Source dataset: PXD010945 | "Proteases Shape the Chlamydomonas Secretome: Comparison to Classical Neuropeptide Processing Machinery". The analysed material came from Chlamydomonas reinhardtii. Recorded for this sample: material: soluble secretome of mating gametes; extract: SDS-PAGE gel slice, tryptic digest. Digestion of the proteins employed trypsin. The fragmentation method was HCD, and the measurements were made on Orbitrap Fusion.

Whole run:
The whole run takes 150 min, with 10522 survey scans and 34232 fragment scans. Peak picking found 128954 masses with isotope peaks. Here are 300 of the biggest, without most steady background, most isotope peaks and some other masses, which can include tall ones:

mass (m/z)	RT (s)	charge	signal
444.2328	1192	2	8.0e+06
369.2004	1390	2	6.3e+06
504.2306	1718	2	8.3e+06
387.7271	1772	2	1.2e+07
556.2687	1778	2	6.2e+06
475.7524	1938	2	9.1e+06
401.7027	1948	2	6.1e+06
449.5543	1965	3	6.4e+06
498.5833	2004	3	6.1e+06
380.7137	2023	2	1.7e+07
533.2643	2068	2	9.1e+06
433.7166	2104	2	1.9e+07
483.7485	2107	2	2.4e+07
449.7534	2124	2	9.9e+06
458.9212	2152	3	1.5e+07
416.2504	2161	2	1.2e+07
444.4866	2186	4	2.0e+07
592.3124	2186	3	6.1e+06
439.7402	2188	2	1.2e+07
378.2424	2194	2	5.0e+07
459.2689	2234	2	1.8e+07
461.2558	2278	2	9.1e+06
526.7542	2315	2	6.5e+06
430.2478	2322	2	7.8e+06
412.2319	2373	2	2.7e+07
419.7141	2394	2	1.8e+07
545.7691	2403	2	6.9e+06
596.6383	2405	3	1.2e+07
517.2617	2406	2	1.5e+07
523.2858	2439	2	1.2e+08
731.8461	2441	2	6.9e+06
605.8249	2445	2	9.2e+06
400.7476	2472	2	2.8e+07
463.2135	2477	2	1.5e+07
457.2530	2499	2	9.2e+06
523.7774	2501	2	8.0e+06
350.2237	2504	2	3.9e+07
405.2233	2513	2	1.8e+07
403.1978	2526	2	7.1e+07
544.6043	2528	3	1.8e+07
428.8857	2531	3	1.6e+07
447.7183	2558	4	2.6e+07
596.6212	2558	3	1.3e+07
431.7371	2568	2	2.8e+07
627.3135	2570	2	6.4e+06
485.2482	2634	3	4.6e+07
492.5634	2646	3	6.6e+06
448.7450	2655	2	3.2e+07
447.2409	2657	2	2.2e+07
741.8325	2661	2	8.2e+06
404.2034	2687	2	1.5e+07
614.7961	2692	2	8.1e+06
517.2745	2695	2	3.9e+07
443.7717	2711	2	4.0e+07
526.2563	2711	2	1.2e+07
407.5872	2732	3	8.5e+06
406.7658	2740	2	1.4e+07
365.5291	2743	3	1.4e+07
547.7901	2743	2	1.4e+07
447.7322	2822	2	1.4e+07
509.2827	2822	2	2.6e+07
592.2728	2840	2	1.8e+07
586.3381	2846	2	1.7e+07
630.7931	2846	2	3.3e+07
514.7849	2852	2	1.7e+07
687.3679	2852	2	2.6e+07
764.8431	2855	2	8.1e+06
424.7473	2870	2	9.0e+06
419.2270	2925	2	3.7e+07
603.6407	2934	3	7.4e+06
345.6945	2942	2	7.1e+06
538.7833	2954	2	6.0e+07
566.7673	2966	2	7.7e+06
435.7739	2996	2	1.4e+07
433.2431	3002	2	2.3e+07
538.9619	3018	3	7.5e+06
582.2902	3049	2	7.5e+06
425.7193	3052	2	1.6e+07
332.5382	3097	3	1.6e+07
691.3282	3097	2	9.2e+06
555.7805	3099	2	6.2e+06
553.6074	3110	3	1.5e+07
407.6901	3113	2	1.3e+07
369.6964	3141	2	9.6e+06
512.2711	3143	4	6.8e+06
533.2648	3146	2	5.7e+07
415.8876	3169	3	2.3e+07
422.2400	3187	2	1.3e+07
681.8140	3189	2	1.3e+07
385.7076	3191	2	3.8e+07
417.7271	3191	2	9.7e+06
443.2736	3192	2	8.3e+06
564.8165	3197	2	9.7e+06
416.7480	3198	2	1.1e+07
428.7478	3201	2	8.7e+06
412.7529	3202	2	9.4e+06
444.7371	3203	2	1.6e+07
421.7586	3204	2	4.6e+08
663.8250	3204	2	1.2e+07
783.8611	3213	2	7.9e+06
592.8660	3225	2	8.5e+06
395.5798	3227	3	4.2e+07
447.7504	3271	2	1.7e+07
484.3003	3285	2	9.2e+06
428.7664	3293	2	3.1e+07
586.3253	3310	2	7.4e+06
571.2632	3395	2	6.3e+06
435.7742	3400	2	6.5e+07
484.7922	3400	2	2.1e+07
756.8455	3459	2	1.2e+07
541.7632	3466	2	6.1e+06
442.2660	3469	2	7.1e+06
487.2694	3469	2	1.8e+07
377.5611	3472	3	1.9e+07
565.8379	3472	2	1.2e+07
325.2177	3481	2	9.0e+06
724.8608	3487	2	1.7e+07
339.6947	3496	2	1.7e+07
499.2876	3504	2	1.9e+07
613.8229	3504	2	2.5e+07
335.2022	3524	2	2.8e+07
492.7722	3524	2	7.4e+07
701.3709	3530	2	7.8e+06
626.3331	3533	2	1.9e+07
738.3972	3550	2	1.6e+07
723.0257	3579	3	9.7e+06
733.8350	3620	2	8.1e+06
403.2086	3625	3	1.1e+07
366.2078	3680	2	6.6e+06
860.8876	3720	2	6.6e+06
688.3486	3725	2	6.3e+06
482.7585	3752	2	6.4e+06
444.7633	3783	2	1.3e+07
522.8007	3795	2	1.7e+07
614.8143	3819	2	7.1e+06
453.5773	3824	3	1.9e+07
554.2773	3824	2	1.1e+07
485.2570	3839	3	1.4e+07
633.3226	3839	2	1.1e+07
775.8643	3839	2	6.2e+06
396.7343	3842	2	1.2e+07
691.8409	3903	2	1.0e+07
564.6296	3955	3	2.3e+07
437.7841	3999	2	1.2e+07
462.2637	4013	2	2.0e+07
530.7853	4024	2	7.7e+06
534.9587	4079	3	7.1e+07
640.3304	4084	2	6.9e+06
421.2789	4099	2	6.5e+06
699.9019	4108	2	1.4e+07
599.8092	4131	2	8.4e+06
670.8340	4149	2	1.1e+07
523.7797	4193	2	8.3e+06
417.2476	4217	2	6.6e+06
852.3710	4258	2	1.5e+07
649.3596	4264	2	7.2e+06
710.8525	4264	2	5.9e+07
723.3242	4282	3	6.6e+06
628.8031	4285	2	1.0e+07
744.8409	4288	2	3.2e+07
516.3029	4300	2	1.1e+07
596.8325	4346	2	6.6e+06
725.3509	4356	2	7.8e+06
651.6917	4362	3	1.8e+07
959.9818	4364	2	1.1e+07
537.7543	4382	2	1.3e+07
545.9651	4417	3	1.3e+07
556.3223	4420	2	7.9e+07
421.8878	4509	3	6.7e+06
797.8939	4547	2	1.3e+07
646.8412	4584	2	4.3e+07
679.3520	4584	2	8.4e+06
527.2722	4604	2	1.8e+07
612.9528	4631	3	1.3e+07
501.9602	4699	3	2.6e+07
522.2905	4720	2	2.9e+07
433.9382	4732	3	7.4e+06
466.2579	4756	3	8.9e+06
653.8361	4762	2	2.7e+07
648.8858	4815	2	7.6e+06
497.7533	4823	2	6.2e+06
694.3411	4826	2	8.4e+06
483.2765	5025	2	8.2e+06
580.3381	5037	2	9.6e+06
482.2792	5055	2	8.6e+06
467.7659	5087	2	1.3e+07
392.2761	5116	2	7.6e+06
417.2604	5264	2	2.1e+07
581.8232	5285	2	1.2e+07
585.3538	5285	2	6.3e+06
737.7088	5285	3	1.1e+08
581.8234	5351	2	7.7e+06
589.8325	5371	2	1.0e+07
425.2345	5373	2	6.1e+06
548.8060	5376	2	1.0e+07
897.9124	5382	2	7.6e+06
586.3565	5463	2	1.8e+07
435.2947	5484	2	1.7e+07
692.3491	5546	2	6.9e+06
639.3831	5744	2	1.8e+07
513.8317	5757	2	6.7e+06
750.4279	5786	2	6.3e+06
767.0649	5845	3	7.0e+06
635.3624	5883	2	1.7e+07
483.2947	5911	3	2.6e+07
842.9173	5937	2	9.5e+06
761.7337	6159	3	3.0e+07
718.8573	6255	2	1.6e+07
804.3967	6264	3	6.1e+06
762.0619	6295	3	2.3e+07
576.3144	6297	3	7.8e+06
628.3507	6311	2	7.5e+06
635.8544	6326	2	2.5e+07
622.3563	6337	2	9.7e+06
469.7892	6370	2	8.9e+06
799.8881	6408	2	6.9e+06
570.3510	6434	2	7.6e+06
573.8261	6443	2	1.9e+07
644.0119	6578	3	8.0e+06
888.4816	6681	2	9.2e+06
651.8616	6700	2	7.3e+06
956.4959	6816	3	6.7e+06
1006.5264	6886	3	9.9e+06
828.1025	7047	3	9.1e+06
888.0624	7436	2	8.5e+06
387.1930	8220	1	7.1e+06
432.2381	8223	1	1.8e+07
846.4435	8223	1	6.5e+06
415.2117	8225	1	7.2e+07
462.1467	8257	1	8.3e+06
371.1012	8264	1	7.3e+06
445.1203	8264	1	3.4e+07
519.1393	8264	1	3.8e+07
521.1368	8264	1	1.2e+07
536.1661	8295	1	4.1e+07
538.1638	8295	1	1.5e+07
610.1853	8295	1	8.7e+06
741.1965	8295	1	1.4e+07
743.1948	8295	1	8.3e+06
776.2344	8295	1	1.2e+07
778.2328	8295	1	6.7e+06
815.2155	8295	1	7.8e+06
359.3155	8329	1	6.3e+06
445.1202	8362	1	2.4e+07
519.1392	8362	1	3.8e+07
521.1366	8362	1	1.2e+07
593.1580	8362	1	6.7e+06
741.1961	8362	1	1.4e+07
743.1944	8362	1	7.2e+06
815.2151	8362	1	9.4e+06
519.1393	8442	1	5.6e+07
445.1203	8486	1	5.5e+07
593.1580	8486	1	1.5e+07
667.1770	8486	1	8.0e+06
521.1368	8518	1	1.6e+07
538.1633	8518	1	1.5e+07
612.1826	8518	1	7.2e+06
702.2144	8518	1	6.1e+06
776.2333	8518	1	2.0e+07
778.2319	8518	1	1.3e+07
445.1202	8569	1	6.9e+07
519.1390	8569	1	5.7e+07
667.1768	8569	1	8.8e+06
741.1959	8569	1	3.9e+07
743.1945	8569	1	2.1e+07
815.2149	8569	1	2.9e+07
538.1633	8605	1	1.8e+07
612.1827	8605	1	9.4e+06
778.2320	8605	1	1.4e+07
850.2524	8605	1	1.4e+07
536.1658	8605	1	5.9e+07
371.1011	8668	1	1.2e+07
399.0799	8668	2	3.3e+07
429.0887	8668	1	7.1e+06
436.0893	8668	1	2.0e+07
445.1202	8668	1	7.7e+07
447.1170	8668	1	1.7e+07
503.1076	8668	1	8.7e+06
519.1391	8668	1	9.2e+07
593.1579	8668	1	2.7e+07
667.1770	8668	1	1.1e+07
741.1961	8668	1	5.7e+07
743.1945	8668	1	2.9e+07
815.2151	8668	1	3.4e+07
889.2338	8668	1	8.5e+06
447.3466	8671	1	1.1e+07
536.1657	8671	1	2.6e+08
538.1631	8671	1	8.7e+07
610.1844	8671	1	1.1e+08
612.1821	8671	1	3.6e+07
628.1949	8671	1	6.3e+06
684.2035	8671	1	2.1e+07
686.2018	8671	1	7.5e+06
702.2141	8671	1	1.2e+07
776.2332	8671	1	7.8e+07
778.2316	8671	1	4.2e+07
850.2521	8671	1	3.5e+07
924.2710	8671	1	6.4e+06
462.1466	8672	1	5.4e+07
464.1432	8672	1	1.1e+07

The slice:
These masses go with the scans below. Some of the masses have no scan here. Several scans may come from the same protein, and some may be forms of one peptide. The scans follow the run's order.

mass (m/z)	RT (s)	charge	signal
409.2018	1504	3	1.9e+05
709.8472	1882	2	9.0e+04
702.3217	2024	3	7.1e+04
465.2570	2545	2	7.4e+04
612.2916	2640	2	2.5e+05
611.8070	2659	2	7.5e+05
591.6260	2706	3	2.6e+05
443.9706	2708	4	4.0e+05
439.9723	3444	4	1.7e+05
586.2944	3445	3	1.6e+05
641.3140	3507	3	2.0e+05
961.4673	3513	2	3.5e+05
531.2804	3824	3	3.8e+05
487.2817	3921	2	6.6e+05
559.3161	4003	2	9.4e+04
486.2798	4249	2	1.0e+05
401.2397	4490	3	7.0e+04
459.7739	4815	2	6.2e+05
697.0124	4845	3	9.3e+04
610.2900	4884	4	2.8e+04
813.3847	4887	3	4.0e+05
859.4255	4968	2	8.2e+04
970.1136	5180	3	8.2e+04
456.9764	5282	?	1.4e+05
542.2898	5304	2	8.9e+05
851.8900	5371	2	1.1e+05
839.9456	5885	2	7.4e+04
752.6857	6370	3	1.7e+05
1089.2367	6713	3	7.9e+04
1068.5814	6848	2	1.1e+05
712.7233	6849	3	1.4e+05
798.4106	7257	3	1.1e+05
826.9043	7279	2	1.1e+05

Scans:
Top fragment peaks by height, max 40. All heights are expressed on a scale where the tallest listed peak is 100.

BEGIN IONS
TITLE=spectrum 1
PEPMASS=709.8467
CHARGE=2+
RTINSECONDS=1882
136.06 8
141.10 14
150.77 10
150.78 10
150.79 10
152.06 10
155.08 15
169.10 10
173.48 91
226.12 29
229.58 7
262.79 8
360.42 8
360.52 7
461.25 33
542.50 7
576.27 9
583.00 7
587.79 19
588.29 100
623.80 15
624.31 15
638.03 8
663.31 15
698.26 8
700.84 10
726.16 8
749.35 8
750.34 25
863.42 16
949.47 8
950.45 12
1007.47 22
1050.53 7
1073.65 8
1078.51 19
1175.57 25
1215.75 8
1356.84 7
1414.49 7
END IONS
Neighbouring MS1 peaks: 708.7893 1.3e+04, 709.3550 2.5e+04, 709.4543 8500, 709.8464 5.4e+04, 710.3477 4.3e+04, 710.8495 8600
Interpretation: ATAPAGSLSSN[Deamidated]GAGTR
Assignment confidence: 0.99
Fragment matches:
internal AP-CO 141.10
b2-H2O 155.08
internal AP 169.10
b3-H2O 226.12
y5 461.25
y6 576.27
y13^2+ 588.29
y14^2+ 623.80
y14^2+ 13C 624.31
y7 663.31
p-H2O^2+ 700.84
y8 750.34
y9 863.42
y10 950.45
y11 1007.47
y12 1078.51
y13 1175.57

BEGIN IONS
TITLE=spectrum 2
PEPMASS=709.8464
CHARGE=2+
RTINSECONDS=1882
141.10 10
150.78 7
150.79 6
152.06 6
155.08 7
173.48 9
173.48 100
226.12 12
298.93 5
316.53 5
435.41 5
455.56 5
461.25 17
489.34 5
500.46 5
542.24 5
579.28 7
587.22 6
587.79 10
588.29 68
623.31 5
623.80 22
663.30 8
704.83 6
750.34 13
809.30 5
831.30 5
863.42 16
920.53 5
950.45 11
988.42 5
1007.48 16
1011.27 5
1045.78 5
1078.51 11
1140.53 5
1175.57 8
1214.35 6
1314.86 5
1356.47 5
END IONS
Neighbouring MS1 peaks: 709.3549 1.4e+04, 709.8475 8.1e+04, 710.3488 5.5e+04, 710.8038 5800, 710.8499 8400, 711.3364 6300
Same precursor as scan 1 and at about the same time. Shared peaks include that scan's y8, y9, y10, y11, y12, y13, y13^2+ and y14^2+.
Interpretation: ATAPAGSLSSN[Deamidated]GAGTR
Assignment confidence: 0.98
Fragment matches:
b2-H2O 155.08
b3-H2O 226.12
y5 461.25
y13-H2O^2+ 579.28
y13^2+ 588.29
y14^2+ 623.80
y7 663.30
y8 750.34
y9 863.42
y10 950.45
y11 1007.48
y12 1078.51
y13 1175.57

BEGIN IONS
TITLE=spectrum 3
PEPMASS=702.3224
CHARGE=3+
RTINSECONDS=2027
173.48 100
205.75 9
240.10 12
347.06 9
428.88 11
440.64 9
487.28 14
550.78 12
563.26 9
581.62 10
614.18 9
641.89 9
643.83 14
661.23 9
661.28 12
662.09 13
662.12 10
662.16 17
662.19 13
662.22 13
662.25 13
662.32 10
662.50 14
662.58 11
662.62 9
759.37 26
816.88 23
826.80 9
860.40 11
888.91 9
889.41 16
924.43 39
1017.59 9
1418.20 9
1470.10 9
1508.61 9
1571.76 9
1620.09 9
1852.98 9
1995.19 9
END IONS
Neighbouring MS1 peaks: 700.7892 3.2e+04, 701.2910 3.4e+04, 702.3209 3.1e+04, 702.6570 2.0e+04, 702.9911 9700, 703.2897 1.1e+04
Interpretation: EQAGSDGSSSVASAAARPDADR
Assignment confidence: 0.90
Fragment matches:
b2-H2O 240.10
y11^2+ 550.78
y13^2+ 643.83
y16^2+ 759.37
y17^2+ 816.88
y18^2+ 860.40
y19^2+ 888.91
y19^2+ 13C 889.41
y20^2+ 924.43

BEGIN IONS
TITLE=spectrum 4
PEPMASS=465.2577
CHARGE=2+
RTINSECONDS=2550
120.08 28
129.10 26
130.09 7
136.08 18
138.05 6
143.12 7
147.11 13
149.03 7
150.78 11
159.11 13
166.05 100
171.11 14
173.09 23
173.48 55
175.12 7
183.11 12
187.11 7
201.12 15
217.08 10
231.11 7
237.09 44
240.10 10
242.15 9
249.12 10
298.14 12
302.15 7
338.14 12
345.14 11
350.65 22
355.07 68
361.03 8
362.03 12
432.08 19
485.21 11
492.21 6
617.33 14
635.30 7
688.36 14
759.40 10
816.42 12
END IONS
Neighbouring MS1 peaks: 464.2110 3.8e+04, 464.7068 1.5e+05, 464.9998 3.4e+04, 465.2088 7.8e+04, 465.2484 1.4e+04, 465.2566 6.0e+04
Interpretation: no peptide assigned

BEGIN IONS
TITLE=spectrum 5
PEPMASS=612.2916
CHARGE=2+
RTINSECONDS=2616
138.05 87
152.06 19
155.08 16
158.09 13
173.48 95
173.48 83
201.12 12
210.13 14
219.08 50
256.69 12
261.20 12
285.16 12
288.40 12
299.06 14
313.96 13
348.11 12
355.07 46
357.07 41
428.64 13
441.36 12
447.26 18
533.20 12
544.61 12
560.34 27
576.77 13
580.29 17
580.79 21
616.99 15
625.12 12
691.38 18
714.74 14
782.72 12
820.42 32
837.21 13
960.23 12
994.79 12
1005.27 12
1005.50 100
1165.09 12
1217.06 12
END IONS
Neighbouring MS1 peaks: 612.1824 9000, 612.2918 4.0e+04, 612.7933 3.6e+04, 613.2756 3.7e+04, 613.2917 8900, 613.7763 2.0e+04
Interpretation: AM[Oxidation]GQEMINSVK
Assignment confidence: 0.99
Fragment matches:
b2-CH4SO 155.08
b2 219.08
y4 447.26
b5 533.20
y5 560.34
y10^2+ 576.77
p-CH4SO^2+ 580.29
p-CH4SO^2+ 13C 580.79
y6 691.38
y7 820.42
y9 1005.50

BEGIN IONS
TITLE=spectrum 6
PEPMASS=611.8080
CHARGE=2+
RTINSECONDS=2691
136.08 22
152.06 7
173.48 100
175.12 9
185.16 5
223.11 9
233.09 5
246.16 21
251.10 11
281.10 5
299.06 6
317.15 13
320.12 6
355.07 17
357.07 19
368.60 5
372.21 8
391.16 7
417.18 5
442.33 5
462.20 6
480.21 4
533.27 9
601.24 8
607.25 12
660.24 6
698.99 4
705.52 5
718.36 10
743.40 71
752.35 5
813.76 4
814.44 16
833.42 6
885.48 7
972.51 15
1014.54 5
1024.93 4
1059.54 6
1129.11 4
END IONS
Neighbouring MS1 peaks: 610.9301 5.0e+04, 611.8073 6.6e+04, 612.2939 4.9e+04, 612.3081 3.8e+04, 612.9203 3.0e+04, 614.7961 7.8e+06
Interpretation: YSSAAPLTADAR
Assignment confidence: 0.99
Fragment matches:
immonium Y 136.08
y1 175.12
a2 223.11
b2-H2O 233.09
y2 246.16
b2 251.10
internal SSAA 317.15
b3-H2O 320.12
y7^2+ 372.21
b4-H2O 391.16
b5-H2O 462.20
b5 480.21
y5 533.27
y7 743.40
y8 814.44
y9 885.48
y10 972.51
y11 1059.54

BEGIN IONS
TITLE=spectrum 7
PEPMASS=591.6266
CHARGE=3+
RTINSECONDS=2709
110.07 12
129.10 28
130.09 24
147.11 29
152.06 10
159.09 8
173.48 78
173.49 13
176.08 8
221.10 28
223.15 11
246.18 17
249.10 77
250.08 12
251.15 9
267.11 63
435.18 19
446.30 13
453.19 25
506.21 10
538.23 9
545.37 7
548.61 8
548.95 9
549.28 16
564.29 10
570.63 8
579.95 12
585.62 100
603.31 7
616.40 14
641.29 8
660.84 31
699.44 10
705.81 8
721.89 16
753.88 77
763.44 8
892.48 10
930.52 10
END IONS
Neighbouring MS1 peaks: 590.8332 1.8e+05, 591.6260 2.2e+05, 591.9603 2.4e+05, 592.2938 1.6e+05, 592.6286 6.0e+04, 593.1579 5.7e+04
Interpretation: EHWANDKEM[Oxidation]AVTVVK
Assignment confidence: 0.99
Fragment matches:
immonium H 110.07
y1-H2O 129.10
y1-NH3 130.09
y1 147.11
immonium W 159.09
y2 246.18
b2-H2O 249.10
b2 267.11
b3-H2O 435.18
y4 446.30
b3 453.19
b4-H2O 506.21
y5 545.37
y14^3+ 548.61
y14^3+ 13C 548.95
y14^3+ 13C2 549.28
p-H2O^3+ 585.62
y6 616.40
y12^2+ 660.84
y7-CH4SO 699.44
b12-H2O^2+ 705.81
y13-CH4SO^2+ 721.89
y13^2+ 753.88
y7 763.44
y8 892.48

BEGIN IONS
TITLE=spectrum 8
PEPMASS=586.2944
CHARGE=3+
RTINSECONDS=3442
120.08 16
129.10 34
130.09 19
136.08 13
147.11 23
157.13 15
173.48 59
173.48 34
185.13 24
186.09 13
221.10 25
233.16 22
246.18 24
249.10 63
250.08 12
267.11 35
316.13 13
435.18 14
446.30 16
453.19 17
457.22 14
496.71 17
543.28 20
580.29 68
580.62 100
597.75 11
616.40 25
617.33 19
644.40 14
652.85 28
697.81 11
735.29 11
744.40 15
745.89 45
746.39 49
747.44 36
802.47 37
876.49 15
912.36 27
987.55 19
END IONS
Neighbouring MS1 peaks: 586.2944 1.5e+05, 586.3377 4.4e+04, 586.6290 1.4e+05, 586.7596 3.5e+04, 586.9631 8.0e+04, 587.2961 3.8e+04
Against scan 7, this peptide measures about 16.00 Da lighter. Recurring here: that scan's b2, b3, y1, y2, y4 and y6. Moved by the same mass, divided by the ion's charge: scan 7's y7 to 747.44, y8 to 876.49, y12^2+ to 652.85, y13^2+ to 745.89, y14^3+ to 543.28.
Interpretation: EHWANDKEMAVTVVK
Assignment confidence: 0.99
Fragment matches:
y1-H2O 129.10
y1-NH3 130.09
y1 147.11
internal AN 186.09
y2 246.18
b2-H2O 249.10
b2 267.11
b3-H2O 435.18
y4 446.30
b3 453.19
b8-H2O^2+ 496.71
y14^3+ 543.28
p-H2O^3+ 580.29
p-NH3^3+ 580.62
b10-H2O^2+ 597.75
y6 616.40
y11^2+ 617.33
y12^2+ 652.85
b12-H2O^2+ 697.81
b6-H2O 735.29
y13^2+ 745.89
y13^2+ 13C 746.39
y7 747.44
y8 876.49
y9-NH3 987.55

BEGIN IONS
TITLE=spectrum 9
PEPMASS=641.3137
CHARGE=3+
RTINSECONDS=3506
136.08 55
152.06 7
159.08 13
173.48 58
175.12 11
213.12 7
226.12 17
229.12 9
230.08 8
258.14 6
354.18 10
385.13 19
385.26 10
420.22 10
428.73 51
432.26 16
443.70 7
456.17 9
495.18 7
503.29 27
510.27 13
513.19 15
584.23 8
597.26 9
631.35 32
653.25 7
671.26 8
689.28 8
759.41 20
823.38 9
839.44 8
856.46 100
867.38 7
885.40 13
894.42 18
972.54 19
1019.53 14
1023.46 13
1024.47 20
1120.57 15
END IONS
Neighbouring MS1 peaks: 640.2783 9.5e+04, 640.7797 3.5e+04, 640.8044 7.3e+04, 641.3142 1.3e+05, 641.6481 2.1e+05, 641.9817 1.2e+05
Interpretation: ESADAGASLTYPQQAGTVR
Assignment confidence: 0.99
Fragment matches:
immonium Y 136.08
internal SA 159.08
y1 175.12
internal PQ 226.12
internal GTV 258.14
internal PQQ 354.18
b4-H2O 385.13
y8-NH3^2+ 420.22
y8^2+ 428.73
y4 432.26
b5-H2O 456.17
y5 503.29
y9^2+ 510.27
b6-H2O 513.19
b7-H2O 584.23
y6 631.35
b8-H2O 671.26
b8 689.28
y7 759.41
y8-NH3 839.44
y8 856.46
b10-H2O 885.40
y9 1019.53
y10 1120.57

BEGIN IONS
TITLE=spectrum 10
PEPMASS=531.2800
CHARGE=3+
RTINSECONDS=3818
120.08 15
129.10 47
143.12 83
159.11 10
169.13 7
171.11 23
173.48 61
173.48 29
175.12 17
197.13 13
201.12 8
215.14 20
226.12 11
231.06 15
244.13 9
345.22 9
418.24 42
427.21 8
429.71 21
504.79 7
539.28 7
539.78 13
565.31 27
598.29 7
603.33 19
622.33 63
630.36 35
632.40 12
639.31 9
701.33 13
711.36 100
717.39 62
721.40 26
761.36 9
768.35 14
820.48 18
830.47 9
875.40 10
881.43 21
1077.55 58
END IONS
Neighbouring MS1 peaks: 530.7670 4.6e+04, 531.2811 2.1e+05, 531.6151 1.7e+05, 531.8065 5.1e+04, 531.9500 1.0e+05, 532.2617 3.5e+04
Interpretation: AVTDKPVC[Carbamidomethyl]VGFGVSR
Assignment confidence: 0.99
Fragment matches:
immonium F 120.08
a2 143.12
internal PV-CO 169.13
b2 171.11
y1 175.12
internal PV 197.13
internal VT 201.12
internal DK 244.13
y4 418.24
b8-H2O^2+ 427.21
y10^2+ 539.28
y5 565.31
y11^2+ 603.33
y6 622.33
y13^2+ 711.36
y7 721.40
y8 881.43
y10 1077.55
Probable co-eluting peptide: DDLSGLDVAR (2+), giving b2 231.06, y3 345.22, y6 630.36, y7 717.39, y8 830.47

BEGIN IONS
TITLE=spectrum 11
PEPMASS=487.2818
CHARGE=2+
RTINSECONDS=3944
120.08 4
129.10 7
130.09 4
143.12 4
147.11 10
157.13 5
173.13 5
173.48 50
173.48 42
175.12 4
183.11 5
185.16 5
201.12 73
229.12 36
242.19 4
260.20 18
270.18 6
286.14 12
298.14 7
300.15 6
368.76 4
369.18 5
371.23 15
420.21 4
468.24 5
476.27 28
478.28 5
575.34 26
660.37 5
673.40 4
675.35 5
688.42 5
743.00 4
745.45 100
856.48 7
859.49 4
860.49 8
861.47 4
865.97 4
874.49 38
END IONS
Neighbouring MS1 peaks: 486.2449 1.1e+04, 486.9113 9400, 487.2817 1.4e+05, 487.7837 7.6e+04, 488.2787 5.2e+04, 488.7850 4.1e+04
Interpretation: VEGLVSELK
Assignment confidence: 0.99
Fragment matches:
y1-H2O 129.10
y1-NH3 130.09
y1 147.11
a2 201.12
b2 229.12
y2-H2O 242.19
y2 260.20
internal GLV 270.18
b3 286.14
internal EGL 300.15
y3-H2O 371.23
y4 476.27
p-H2O^2+ 478.28
y5 575.34
y6 688.42
y7 745.45
y8-H2O 856.48
y8 874.49

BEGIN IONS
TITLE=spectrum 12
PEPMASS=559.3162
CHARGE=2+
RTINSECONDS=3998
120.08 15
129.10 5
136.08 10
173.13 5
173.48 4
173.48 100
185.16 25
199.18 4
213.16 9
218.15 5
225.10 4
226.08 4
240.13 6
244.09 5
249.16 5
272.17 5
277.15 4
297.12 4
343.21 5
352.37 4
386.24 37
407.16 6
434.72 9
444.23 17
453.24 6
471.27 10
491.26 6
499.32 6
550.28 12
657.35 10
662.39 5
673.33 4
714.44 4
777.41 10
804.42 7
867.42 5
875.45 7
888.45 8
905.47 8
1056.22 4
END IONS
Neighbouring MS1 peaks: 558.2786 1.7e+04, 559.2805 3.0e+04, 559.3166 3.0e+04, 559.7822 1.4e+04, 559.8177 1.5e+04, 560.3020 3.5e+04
Interpretation: VLQDYIPAAK
Assignment confidence: 0.99
Fragment matches:
y1-H2O 129.10
immonium Y 136.08
a2 185.16
b2 213.16
y2 218.15
internal PAA 240.13
y4 386.24
internal QDY 407.16
y8-H2O^2+ 444.23
y8^2+ 453.24
y5 499.32
y6 662.39
y7 777.41
y8-NH3 888.45
y8 905.47

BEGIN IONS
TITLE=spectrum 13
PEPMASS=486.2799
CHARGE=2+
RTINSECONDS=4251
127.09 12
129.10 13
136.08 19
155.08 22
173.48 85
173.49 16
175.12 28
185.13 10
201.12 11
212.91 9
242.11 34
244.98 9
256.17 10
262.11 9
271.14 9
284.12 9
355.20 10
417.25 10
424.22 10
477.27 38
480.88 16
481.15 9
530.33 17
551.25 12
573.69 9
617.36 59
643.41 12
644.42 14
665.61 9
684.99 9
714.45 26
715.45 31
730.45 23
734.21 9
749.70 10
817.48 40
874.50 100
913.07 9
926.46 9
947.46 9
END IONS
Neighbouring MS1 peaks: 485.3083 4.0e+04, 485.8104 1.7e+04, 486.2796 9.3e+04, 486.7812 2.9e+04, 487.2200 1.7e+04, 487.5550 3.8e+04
Interpretation: PGSLSLLER
Assignment confidence: 0.55
Other contenders: PGSSLIELR [0.45]
Another sequence also explains some of the peaks.
Fragment matches (first sequence):
a2 127.09
b2 155.08
y1 175.12
internal SL 201.12
b3 242.11
b4 355.20
y3 417.25
b5-H2O 424.22
p-H2O^2+ 477.27
y4 530.33
y5 617.36
y6 730.45
y7 817.48
y8 874.50

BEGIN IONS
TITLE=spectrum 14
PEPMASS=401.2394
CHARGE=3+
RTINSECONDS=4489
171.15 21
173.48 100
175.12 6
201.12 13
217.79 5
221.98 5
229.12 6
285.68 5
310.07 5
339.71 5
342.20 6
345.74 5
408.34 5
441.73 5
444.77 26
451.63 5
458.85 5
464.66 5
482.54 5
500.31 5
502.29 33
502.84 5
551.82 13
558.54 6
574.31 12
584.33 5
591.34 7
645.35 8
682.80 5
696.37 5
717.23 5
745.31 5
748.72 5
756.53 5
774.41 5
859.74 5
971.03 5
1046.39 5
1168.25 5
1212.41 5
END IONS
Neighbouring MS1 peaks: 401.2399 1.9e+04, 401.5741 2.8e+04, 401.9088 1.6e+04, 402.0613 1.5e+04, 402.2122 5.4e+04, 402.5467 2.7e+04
Interpretation: no confident match

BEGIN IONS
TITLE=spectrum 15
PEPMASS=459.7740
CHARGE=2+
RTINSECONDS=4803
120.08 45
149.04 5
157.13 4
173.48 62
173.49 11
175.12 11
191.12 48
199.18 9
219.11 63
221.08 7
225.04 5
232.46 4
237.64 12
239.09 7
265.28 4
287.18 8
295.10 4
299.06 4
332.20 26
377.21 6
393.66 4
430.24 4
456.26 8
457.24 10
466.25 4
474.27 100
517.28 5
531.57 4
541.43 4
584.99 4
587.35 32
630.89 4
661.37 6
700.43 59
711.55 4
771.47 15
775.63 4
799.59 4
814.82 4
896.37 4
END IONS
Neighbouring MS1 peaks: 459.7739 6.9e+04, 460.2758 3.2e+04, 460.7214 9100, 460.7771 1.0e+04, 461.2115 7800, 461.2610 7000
Interpretation: FALLPTTR
Assignment confidence: 0.99
Fragment matches:
immonium F 120.08
y1 175.12
a2 191.12
b2 219.11
y4^2+ 237.64
b3 332.20
y3 377.21
y4-H2O 456.26
y4-NH3 457.24
y4 474.27
y5 587.35
y6 700.43
y7 771.47

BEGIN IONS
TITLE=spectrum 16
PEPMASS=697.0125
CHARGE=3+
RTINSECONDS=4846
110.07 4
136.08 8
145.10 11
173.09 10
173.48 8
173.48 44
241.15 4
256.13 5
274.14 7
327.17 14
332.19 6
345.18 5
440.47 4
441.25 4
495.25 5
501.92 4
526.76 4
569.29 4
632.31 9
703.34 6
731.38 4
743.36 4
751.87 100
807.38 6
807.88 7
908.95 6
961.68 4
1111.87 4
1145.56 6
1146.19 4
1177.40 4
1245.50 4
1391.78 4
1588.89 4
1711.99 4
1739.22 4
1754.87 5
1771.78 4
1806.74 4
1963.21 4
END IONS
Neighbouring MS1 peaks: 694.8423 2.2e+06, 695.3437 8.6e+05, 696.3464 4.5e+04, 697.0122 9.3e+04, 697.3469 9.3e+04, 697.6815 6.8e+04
Interpretation: TATALEPPYDDAIVHYGQK
Assignment confidence: 0.99
Fragment matches:
immonium H 110.07
immonium Y 136.08
a2 145.10
b2 173.09
b3-H2O 256.13
b3 274.14
b4-H2O 327.17
y3 332.19
b4 345.18
y4 495.25
b6-H2O 569.29
y5 632.31
y12^2+ 703.34
y6 731.38
y13^2+ 751.87
y14-H2O^2+ 807.38
y14-H2O^2+ 13C 807.88
y10 1145.56

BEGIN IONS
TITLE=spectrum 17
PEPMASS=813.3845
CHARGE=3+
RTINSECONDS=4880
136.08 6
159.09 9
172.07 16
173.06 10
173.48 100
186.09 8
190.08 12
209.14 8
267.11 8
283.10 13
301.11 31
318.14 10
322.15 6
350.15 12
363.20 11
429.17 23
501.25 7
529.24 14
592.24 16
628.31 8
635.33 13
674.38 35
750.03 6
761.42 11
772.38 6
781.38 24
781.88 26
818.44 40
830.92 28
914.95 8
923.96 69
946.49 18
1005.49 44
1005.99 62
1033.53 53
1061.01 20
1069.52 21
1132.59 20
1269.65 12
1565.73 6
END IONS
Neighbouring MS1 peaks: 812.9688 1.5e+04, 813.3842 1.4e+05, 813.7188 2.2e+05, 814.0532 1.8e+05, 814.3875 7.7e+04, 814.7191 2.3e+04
Interpretation: DGQQYWVYEHVSQGSPTITSR
Assignment confidence: 0.99
Fragment matches:
immonium Y 136.08
immonium W 159.09
b2 173.06
internal GQ 186.09
internal EH 267.11
b3-H2O 283.10
b3 301.11
internal YW-CO 322.15
internal YW 350.15
y3 363.20
b4 429.17
internal VYEH 529.24
b5 592.24
y12^2+ 635.33
y6 674.38
y7 761.42
y14-H2O^2+ 772.38
y14^2+ 781.38
y14^2+ 13C 781.88
y8 818.44
y15^2+ 830.92
y16-H2O^2+ 914.95
y16^2+ 923.96
y9 946.49
y17^2+ 1005.49
y17^2+ 13C 1005.99
y10 1033.53
y18-NH3^2+ 1061.01
y18^2+ 1069.52
y11 1132.59
y12 1269.65

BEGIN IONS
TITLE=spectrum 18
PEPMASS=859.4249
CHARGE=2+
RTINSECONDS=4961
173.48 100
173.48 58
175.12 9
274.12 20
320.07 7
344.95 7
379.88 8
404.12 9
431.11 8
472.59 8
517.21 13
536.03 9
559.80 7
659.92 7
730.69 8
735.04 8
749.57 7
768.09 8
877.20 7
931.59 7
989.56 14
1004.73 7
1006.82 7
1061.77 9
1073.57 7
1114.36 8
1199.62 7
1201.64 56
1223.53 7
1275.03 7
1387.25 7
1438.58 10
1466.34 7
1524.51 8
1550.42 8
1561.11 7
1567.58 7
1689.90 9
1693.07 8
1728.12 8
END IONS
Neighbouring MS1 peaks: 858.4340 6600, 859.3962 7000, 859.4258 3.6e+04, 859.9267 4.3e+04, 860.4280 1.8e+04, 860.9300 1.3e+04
Interpretation: IC[Carbamidomethyl]AGDPDLDTTSLALR
Assignment confidence: 0.85
Fragment matches:
y1 175.12
b2 274.12
internal C[Carbamidomethyl]AGD 404.12
b5 517.21
y9 989.56
y11 1201.64

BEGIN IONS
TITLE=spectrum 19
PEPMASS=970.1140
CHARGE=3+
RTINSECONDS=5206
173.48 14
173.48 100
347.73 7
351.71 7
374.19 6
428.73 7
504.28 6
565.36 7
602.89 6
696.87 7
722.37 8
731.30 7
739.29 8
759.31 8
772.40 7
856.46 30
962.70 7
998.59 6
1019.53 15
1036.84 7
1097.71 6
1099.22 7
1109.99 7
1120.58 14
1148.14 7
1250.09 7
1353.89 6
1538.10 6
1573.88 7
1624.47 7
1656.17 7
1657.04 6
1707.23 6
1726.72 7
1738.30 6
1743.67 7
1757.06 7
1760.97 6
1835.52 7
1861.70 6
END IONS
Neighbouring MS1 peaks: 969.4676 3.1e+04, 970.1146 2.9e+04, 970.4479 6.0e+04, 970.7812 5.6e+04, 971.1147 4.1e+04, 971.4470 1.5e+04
Against scan 9, the neutral mass is about 986.40 Da heavier. Shared peaks include that scan's y8, y8^2+, y9 and y10.
Interpretation: [Acetyl]-SDHEVETFESADAGASLTYPQQAGTVR
Assignment confidence: 0.60
Fragment matches:
y8^2+ 428.73
b6 739.29
b14^2+ 759.31
y8 856.46
y9 1019.53
y10 1120.58

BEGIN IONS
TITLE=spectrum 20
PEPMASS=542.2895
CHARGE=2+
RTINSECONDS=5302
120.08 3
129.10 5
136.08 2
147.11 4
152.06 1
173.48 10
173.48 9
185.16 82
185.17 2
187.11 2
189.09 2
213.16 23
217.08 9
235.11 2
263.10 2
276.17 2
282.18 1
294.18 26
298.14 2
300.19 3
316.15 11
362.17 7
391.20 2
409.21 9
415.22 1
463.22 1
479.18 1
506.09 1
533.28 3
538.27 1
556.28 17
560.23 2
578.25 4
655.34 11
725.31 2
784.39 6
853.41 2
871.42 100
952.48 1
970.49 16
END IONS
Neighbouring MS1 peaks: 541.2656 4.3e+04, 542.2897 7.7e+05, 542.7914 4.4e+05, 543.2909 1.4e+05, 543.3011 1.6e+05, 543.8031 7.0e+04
Interpretation: IVSEVFDFK
Assignment confidence: 0.99
Fragment matches:
immonium F 120.08
y1-H2O 129.10
y1 147.11
a2 185.16
internal VS 187.11
internal SE-CO 189.09
b2 213.16
internal SE 217.08
internal FD-CO 235.11
internal FD 263.10
y2-H2O 276.17
b3-H2O 282.18
y2 294.18
internal VSE-H2O 298.14
b3 300.19
internal VSE 316.15
internal VFD 362.17
y3-H2O 391.20
y3 409.21
internal VSEV 415.22
internal SEVF 463.22
p-H2O^2+ 533.28
y4-H2O 538.27
y4 556.28
y5 655.34
y6 784.39
y7-H2O 853.41
y7 871.42
y8-H2O 952.48
y8 970.49

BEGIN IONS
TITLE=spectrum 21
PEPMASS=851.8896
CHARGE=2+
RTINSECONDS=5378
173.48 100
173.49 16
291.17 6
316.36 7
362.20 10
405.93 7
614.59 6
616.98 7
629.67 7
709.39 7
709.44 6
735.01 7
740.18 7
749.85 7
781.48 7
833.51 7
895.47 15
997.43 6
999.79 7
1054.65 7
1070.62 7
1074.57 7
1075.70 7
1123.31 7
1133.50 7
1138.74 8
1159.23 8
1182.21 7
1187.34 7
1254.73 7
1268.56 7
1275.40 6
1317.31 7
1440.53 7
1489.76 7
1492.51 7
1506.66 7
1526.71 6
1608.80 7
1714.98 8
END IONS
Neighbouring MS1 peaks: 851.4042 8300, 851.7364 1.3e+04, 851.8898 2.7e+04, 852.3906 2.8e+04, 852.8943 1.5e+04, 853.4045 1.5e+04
Interpretation: GEQTDNYWTFVAGSK
Assignment confidence: 0.90
Fragment matches:
y3 291.17
y4 362.20
y7 709.39
y13-H2O^2+ 749.85
y8 895.47

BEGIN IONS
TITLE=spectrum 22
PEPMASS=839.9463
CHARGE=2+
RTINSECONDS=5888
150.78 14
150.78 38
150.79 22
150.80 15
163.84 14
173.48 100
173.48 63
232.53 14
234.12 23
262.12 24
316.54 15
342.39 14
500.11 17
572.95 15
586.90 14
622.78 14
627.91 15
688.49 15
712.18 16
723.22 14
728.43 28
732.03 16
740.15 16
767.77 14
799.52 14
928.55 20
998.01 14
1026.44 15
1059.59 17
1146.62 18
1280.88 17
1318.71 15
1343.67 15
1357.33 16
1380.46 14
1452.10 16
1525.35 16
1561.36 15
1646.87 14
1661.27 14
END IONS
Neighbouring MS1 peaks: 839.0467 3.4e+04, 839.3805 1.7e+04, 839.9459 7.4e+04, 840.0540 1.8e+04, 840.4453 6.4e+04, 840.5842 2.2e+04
Interpretation: NFVTASMTVGPASGVLK
Assignment confidence: 0.90
Fragment matches:
a2 234.12
b2 262.12
y8 728.43
y10 928.55
y11 1059.59
y12 1146.62
y14 1318.71

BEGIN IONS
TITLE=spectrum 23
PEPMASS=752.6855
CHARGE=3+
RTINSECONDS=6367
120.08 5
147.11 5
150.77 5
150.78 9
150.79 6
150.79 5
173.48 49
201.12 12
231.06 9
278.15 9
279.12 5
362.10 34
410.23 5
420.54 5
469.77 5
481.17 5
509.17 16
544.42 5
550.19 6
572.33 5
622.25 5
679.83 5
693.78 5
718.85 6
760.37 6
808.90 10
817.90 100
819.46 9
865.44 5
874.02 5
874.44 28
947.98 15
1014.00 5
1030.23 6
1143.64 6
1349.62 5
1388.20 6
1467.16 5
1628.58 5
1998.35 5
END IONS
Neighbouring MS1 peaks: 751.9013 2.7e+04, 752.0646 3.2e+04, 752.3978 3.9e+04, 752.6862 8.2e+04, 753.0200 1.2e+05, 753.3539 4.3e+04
Interpretation: DDMFLPTGTDESDKLAEIMK
Assignment confidence: 0.90
Fragment matches:
immonium F 120.08
y1 147.11
b2 231.06
y2 278.15
internal MF 279.12
b3 362.10
a4 481.17
b4 509.17
b5 622.25
y13^2+ 718.85
y14-H2O^2+ 760.37
y15-H2O^2+ 808.90
y15^2+ 817.90
y16-H2O^2+ 865.44
y16^2+ 874.44
y17^2+ 947.98

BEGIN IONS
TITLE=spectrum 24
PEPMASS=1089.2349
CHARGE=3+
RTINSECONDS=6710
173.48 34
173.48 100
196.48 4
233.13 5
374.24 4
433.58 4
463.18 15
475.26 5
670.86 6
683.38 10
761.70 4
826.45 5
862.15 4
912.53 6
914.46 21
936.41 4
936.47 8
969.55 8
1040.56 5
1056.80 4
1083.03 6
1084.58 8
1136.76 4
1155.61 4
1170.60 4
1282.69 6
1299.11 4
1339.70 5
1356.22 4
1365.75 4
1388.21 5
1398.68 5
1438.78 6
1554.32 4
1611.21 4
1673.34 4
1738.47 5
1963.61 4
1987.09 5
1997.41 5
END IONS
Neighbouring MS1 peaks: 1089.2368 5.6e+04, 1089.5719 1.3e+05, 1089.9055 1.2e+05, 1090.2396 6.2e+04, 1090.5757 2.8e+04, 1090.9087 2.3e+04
Interpretation: KLDEVGADVIELGVPYSDPLADGPVIQGAATR
Assignment confidence: 0.90
Fragment matches:
internal PYSD 463.18
y5 475.26
y14^2+ 683.38
y9 912.53
y18^2+ 914.46
y10 969.55
b10 1040.56
y11 1084.58
y12 1155.61
b12 1282.69
b13 1339.70
y14 1365.75
b14 1438.78

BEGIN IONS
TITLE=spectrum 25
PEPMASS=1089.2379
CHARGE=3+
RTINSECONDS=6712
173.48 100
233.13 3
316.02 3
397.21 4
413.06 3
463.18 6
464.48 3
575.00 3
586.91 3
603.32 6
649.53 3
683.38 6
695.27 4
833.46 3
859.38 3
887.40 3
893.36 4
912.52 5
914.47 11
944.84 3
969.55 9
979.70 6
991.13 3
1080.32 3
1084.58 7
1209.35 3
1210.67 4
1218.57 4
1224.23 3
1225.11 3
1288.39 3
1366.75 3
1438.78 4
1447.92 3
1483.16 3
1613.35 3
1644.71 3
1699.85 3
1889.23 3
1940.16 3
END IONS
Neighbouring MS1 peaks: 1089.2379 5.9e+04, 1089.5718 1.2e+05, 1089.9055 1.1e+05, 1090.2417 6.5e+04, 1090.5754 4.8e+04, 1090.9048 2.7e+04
Same precursor as scan 24 and at about the same time. Shared peaks include scan 24's b14, y9, y10, y11, y14^2+ and y18^2+.
Interpretation: KLDEVGADVIELGVPYSDPLADGPVIQGAATR
Assignment confidence: 0.60
Fragment matches:
y6 603.32
y14^2+ 683.38
y9 912.52
y18^2+ 914.47
y10 969.55
y11 1084.58
b14 1438.78

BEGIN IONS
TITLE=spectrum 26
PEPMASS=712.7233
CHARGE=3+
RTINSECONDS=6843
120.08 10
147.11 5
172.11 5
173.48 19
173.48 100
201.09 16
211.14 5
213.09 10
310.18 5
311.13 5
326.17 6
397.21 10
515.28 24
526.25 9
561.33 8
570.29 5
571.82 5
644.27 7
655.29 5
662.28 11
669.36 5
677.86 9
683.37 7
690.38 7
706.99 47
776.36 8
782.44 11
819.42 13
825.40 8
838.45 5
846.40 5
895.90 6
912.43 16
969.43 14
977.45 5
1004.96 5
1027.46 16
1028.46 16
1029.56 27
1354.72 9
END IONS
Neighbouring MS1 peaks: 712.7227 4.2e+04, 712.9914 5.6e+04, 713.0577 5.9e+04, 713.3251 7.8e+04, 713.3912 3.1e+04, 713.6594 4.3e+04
Interpretation: EAGAAGLLVPDLPLEETVSVR
Assignment confidence: 0.90
Fragment matches:
y3-H2O^2+ 172.11
b2 201.09
b4-H2O 311.13
internal PDL 326.17
y9^2+ 515.28
y5 561.33
b7 570.29
y10^2+ 571.82
y12-NH3^2+ 669.36
y12^2+ 677.86
b8 683.37
y6 690.38
b9 782.44
y7 819.42
y9 1029.56
y12 1354.72

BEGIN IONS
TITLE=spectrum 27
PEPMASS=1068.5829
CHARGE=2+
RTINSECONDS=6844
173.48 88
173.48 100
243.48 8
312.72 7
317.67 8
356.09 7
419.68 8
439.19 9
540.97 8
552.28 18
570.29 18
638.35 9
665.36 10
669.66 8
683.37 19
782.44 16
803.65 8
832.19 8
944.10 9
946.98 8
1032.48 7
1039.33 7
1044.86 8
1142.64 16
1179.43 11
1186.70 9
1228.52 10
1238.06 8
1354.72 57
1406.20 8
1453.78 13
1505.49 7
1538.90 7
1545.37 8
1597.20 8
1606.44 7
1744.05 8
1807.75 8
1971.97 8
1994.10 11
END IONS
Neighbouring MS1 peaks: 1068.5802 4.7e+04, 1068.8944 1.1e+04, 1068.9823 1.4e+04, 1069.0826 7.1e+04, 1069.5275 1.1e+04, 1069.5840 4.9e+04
The same neutral mass as scan 26, at another charge and at about the same time. The peaks in common include scan 26's b7, b8, b9 and y12.
Interpretation: EAGAAGLLVPDLPLEETVSVR
Assignment confidence: 0.60
Fragment matches:
b6-H2O 439.19
b7-H2O 552.28
b7 570.29
b8-H2O 665.36
b8 683.37
b9 782.44
y10 1142.64
y12 1354.72
y13 1453.78

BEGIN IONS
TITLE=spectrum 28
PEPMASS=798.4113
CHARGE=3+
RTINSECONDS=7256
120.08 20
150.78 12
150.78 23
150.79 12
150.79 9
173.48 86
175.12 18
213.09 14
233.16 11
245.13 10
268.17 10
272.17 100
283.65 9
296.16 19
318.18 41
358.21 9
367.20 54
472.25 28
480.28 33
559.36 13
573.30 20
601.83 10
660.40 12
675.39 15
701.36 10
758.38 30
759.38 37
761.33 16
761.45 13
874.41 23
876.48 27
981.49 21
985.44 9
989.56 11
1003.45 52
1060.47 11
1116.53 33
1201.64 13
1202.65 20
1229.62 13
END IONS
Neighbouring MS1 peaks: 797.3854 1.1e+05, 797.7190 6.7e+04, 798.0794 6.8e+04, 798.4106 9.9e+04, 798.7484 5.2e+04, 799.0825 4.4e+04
Interpretation: VAFIPFIC[Carbamidomethyl]AGDPDLDTTSLALR picked at isotope +1
Assignment confidence: 0.90
Fragment matches:
immonium F 120.08
y1 175.12
b3 318.18
internal FIP 358.21
y5 559.36
y6 660.40
b6 675.39
y7 761.45
y8 876.48
y18^2+ 981.49
y9 989.56
y11 1201.64
y11 13C 1202.65

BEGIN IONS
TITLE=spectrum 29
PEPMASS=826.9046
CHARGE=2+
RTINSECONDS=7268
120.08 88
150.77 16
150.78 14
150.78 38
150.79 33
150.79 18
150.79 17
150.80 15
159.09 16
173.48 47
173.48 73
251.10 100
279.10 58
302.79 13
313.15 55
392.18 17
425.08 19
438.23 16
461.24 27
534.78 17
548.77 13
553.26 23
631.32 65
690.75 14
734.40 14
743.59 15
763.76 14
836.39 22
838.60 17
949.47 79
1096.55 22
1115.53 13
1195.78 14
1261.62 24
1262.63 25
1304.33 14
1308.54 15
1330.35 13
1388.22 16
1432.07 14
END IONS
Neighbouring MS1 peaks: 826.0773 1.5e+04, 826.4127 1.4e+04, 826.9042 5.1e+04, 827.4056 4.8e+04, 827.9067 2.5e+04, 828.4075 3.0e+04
Interpretation: DYIPPDKDPWLFF
Assignment confidence: 0.90
Fragment matches:
immonium F 120.08
immonium W 159.09
a2 251.10
b2 279.10
y2 313.15
b3 392.18
internal PPDK 438.23
internal PPDKD 553.26
y10^2+ 631.32
y10 1261.62
y10 13C 1262.63

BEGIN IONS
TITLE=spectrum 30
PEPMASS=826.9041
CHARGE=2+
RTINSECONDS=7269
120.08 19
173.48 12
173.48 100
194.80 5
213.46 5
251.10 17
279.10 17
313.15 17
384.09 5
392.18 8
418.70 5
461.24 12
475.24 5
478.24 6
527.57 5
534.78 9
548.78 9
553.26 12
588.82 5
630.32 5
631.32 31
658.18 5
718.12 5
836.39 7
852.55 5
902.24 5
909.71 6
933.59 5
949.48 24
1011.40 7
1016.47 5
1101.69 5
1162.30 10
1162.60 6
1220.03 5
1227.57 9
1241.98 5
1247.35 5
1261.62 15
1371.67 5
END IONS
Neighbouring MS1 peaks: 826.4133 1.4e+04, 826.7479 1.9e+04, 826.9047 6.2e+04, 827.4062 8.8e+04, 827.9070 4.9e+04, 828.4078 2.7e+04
Same precursor as scan 29 and at about the same time. Shared peaks include that scan's b2, b3, y2, y10 and y10^2+.
Interpretation: DYIPPDKDPWLFF
Assignment confidence: 0.90
Fragment matches:
immonium F 120.08
a2 251.10
b2 279.10
y2 313.15
b3 392.18
internal PPDKD 553.26
y10^2+ 631.32
b10 1227.57
y10 1261.62

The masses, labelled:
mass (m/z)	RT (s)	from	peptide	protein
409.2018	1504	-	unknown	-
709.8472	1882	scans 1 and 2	ATAPAGSLSSN[Deamidated]GAGTR	SQD1
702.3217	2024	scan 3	EQAGSDGSSSVASAAARPDADR	MATH domain-containing protein (A0A2K3D1U9)
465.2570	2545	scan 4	unknown	-
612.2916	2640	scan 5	AM[Oxidation]GQEMINSVK	Eukaryotic translation initiation factor 5A (A8I297)
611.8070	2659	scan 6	YSSAAPLTADAR	PsbP C-terminal domain-containing protein (A8IHH9)
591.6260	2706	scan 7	EHWANDKEM[Oxidation]AVTVVK	Eukaryotic translation initiation factor 5A (A8I297)
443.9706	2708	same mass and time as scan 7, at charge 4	EHWANDKEM[Oxidation]AVTVVK	Eukaryotic translation initiation factor 5A (A8I297)
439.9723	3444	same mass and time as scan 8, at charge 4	EHWANDKEMAVTVVK	Eukaryotic translation initiation factor 5A (A8I297)
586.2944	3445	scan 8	EHWANDKEMAVTVVK	Eukaryotic translation initiation factor 5A (A8I297)
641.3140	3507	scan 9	ESADAGASLTYPQQAGTVR	Eukaryotic translation initiation factor 5A (A8I297)
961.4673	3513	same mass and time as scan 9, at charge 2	ESADAGASLTYPQQAGTVR	Eukaryotic translation initiation factor 5A (A8I297)
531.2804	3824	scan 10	AVTDKPVC[Carbamidomethyl]VGFGVSR	Uncharacterized protein (A0A2K3D4M6)
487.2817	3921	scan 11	VEGLVSELK	Uncharacterized protein (A0A2K3D4M6)
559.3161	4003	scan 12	VLQDYIPAAK	MATH domain-containing protein (A0A2K3D1U9)
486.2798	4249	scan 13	PGSLSLLER (uncertain)	Uncharacterized protein (A8HRH3), if the peptide is right
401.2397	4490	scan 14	unknown	-
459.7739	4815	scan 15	FALLPTTR	PsbP C-terminal domain-containing protein (A8IHH9)
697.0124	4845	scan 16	TATALEPPYDDAIVHYGQK	Uncharacterized protein (A8HRH3)
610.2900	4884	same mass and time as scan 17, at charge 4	DGQQYWVYEHVSQGSPTITSR	PsbP C-terminal domain-containing protein (A8IHH9)
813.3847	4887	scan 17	DGQQYWVYEHVSQGSPTITSR	PsbP C-terminal domain-containing protein (A8IHH9)
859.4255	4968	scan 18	IC[Carbamidomethyl]AGDPDLDTTSLALR	Uncharacterized protein (A0A2K3D4M6)
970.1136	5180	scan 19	[Acetyl]-SDHEVETFESADAGASLTYPQQAGTVR (uncertain)	Eukaryotic translation initiation factor 5A (A8I297), if the peptide is right
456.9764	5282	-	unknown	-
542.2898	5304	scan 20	IVSEVFDFK	PsbP C-terminal domain-containing protein (A8IHH9)
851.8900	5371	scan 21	GEQTDNYWTFVAGSK	Uncharacterized protein (A8HRH3)
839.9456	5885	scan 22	NFVTASMTVGPASGVLK	PsbP C-terminal domain-containing protein (A8IHH9)
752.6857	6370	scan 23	DDMFLPTGTDESDKLAEIMK	Eukaryotic translation initiation factor 5A (A8I297)
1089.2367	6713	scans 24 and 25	KLDEVGADVIELGVPYSDPLADGPVIQGAATR	Uncharacterized protein (A0A2K3D4M6)
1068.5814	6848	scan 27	EAGAAGLLVPDLPLEETVSVR (uncertain)	Uncharacterized protein (A0A2K3D4M6), if the peptide is right
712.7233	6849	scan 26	EAGAAGLLVPDLPLEETVSVR	Uncharacterized protein (A0A2K3D4M6)
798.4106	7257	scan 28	VAFIPFIC[Carbamidomethyl]AGDPDLDTTSLALR picked at isotope +1	Uncharacterized protein (A0A2K3D4M6)
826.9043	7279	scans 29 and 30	DYIPPDKDPWLFF	PsbP C-terminal domain-containing protein (A8IHH9)

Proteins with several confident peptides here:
- Scans 3 and 12: 2 peptides of MATH domain-containing protein (CHLRE_12g494000v5, A0A2K3D1U9). These scans cover residues 344-353 and 749-770 of its 1106 residues.
- Scans 5, 7, 8, 9 and 23: 4 peptides of Eukaryotic translation initiation factor 5A (CHLRE_02g097400v5, A8I297). These scans cover residues 10-28 and 113-158 of its 165 residues. Scan 19 may belong here too.
- Scans 6, 15, 17, 20, 22, 29 and 30: 6 peptides of PsbP C-terminal domain-containing protein (CHLRE_07g328200v5, A8IHH9). These scans cover residues 130-141, 144-169, 214-234 and 284-304 of its 304 residues.
- Scans 10, 11, 18, 24, 26 and 28: 6 peptides of Uncharacterized protein (CHLRE_12g528700v5, A0A2K3D4M6). These scans cover residues 48-101, 150-170 and 223-246 of its 296 residues. Scans 25 and 27 may belong here too.
- Scans 16 and 21: 2 peptides of Uncharacterized protein (CHLRE_13g564400v5, A8HRH3). These scans cover residues 126-144 and 282-296 of its 403 residues. Scan 13 may belong here too.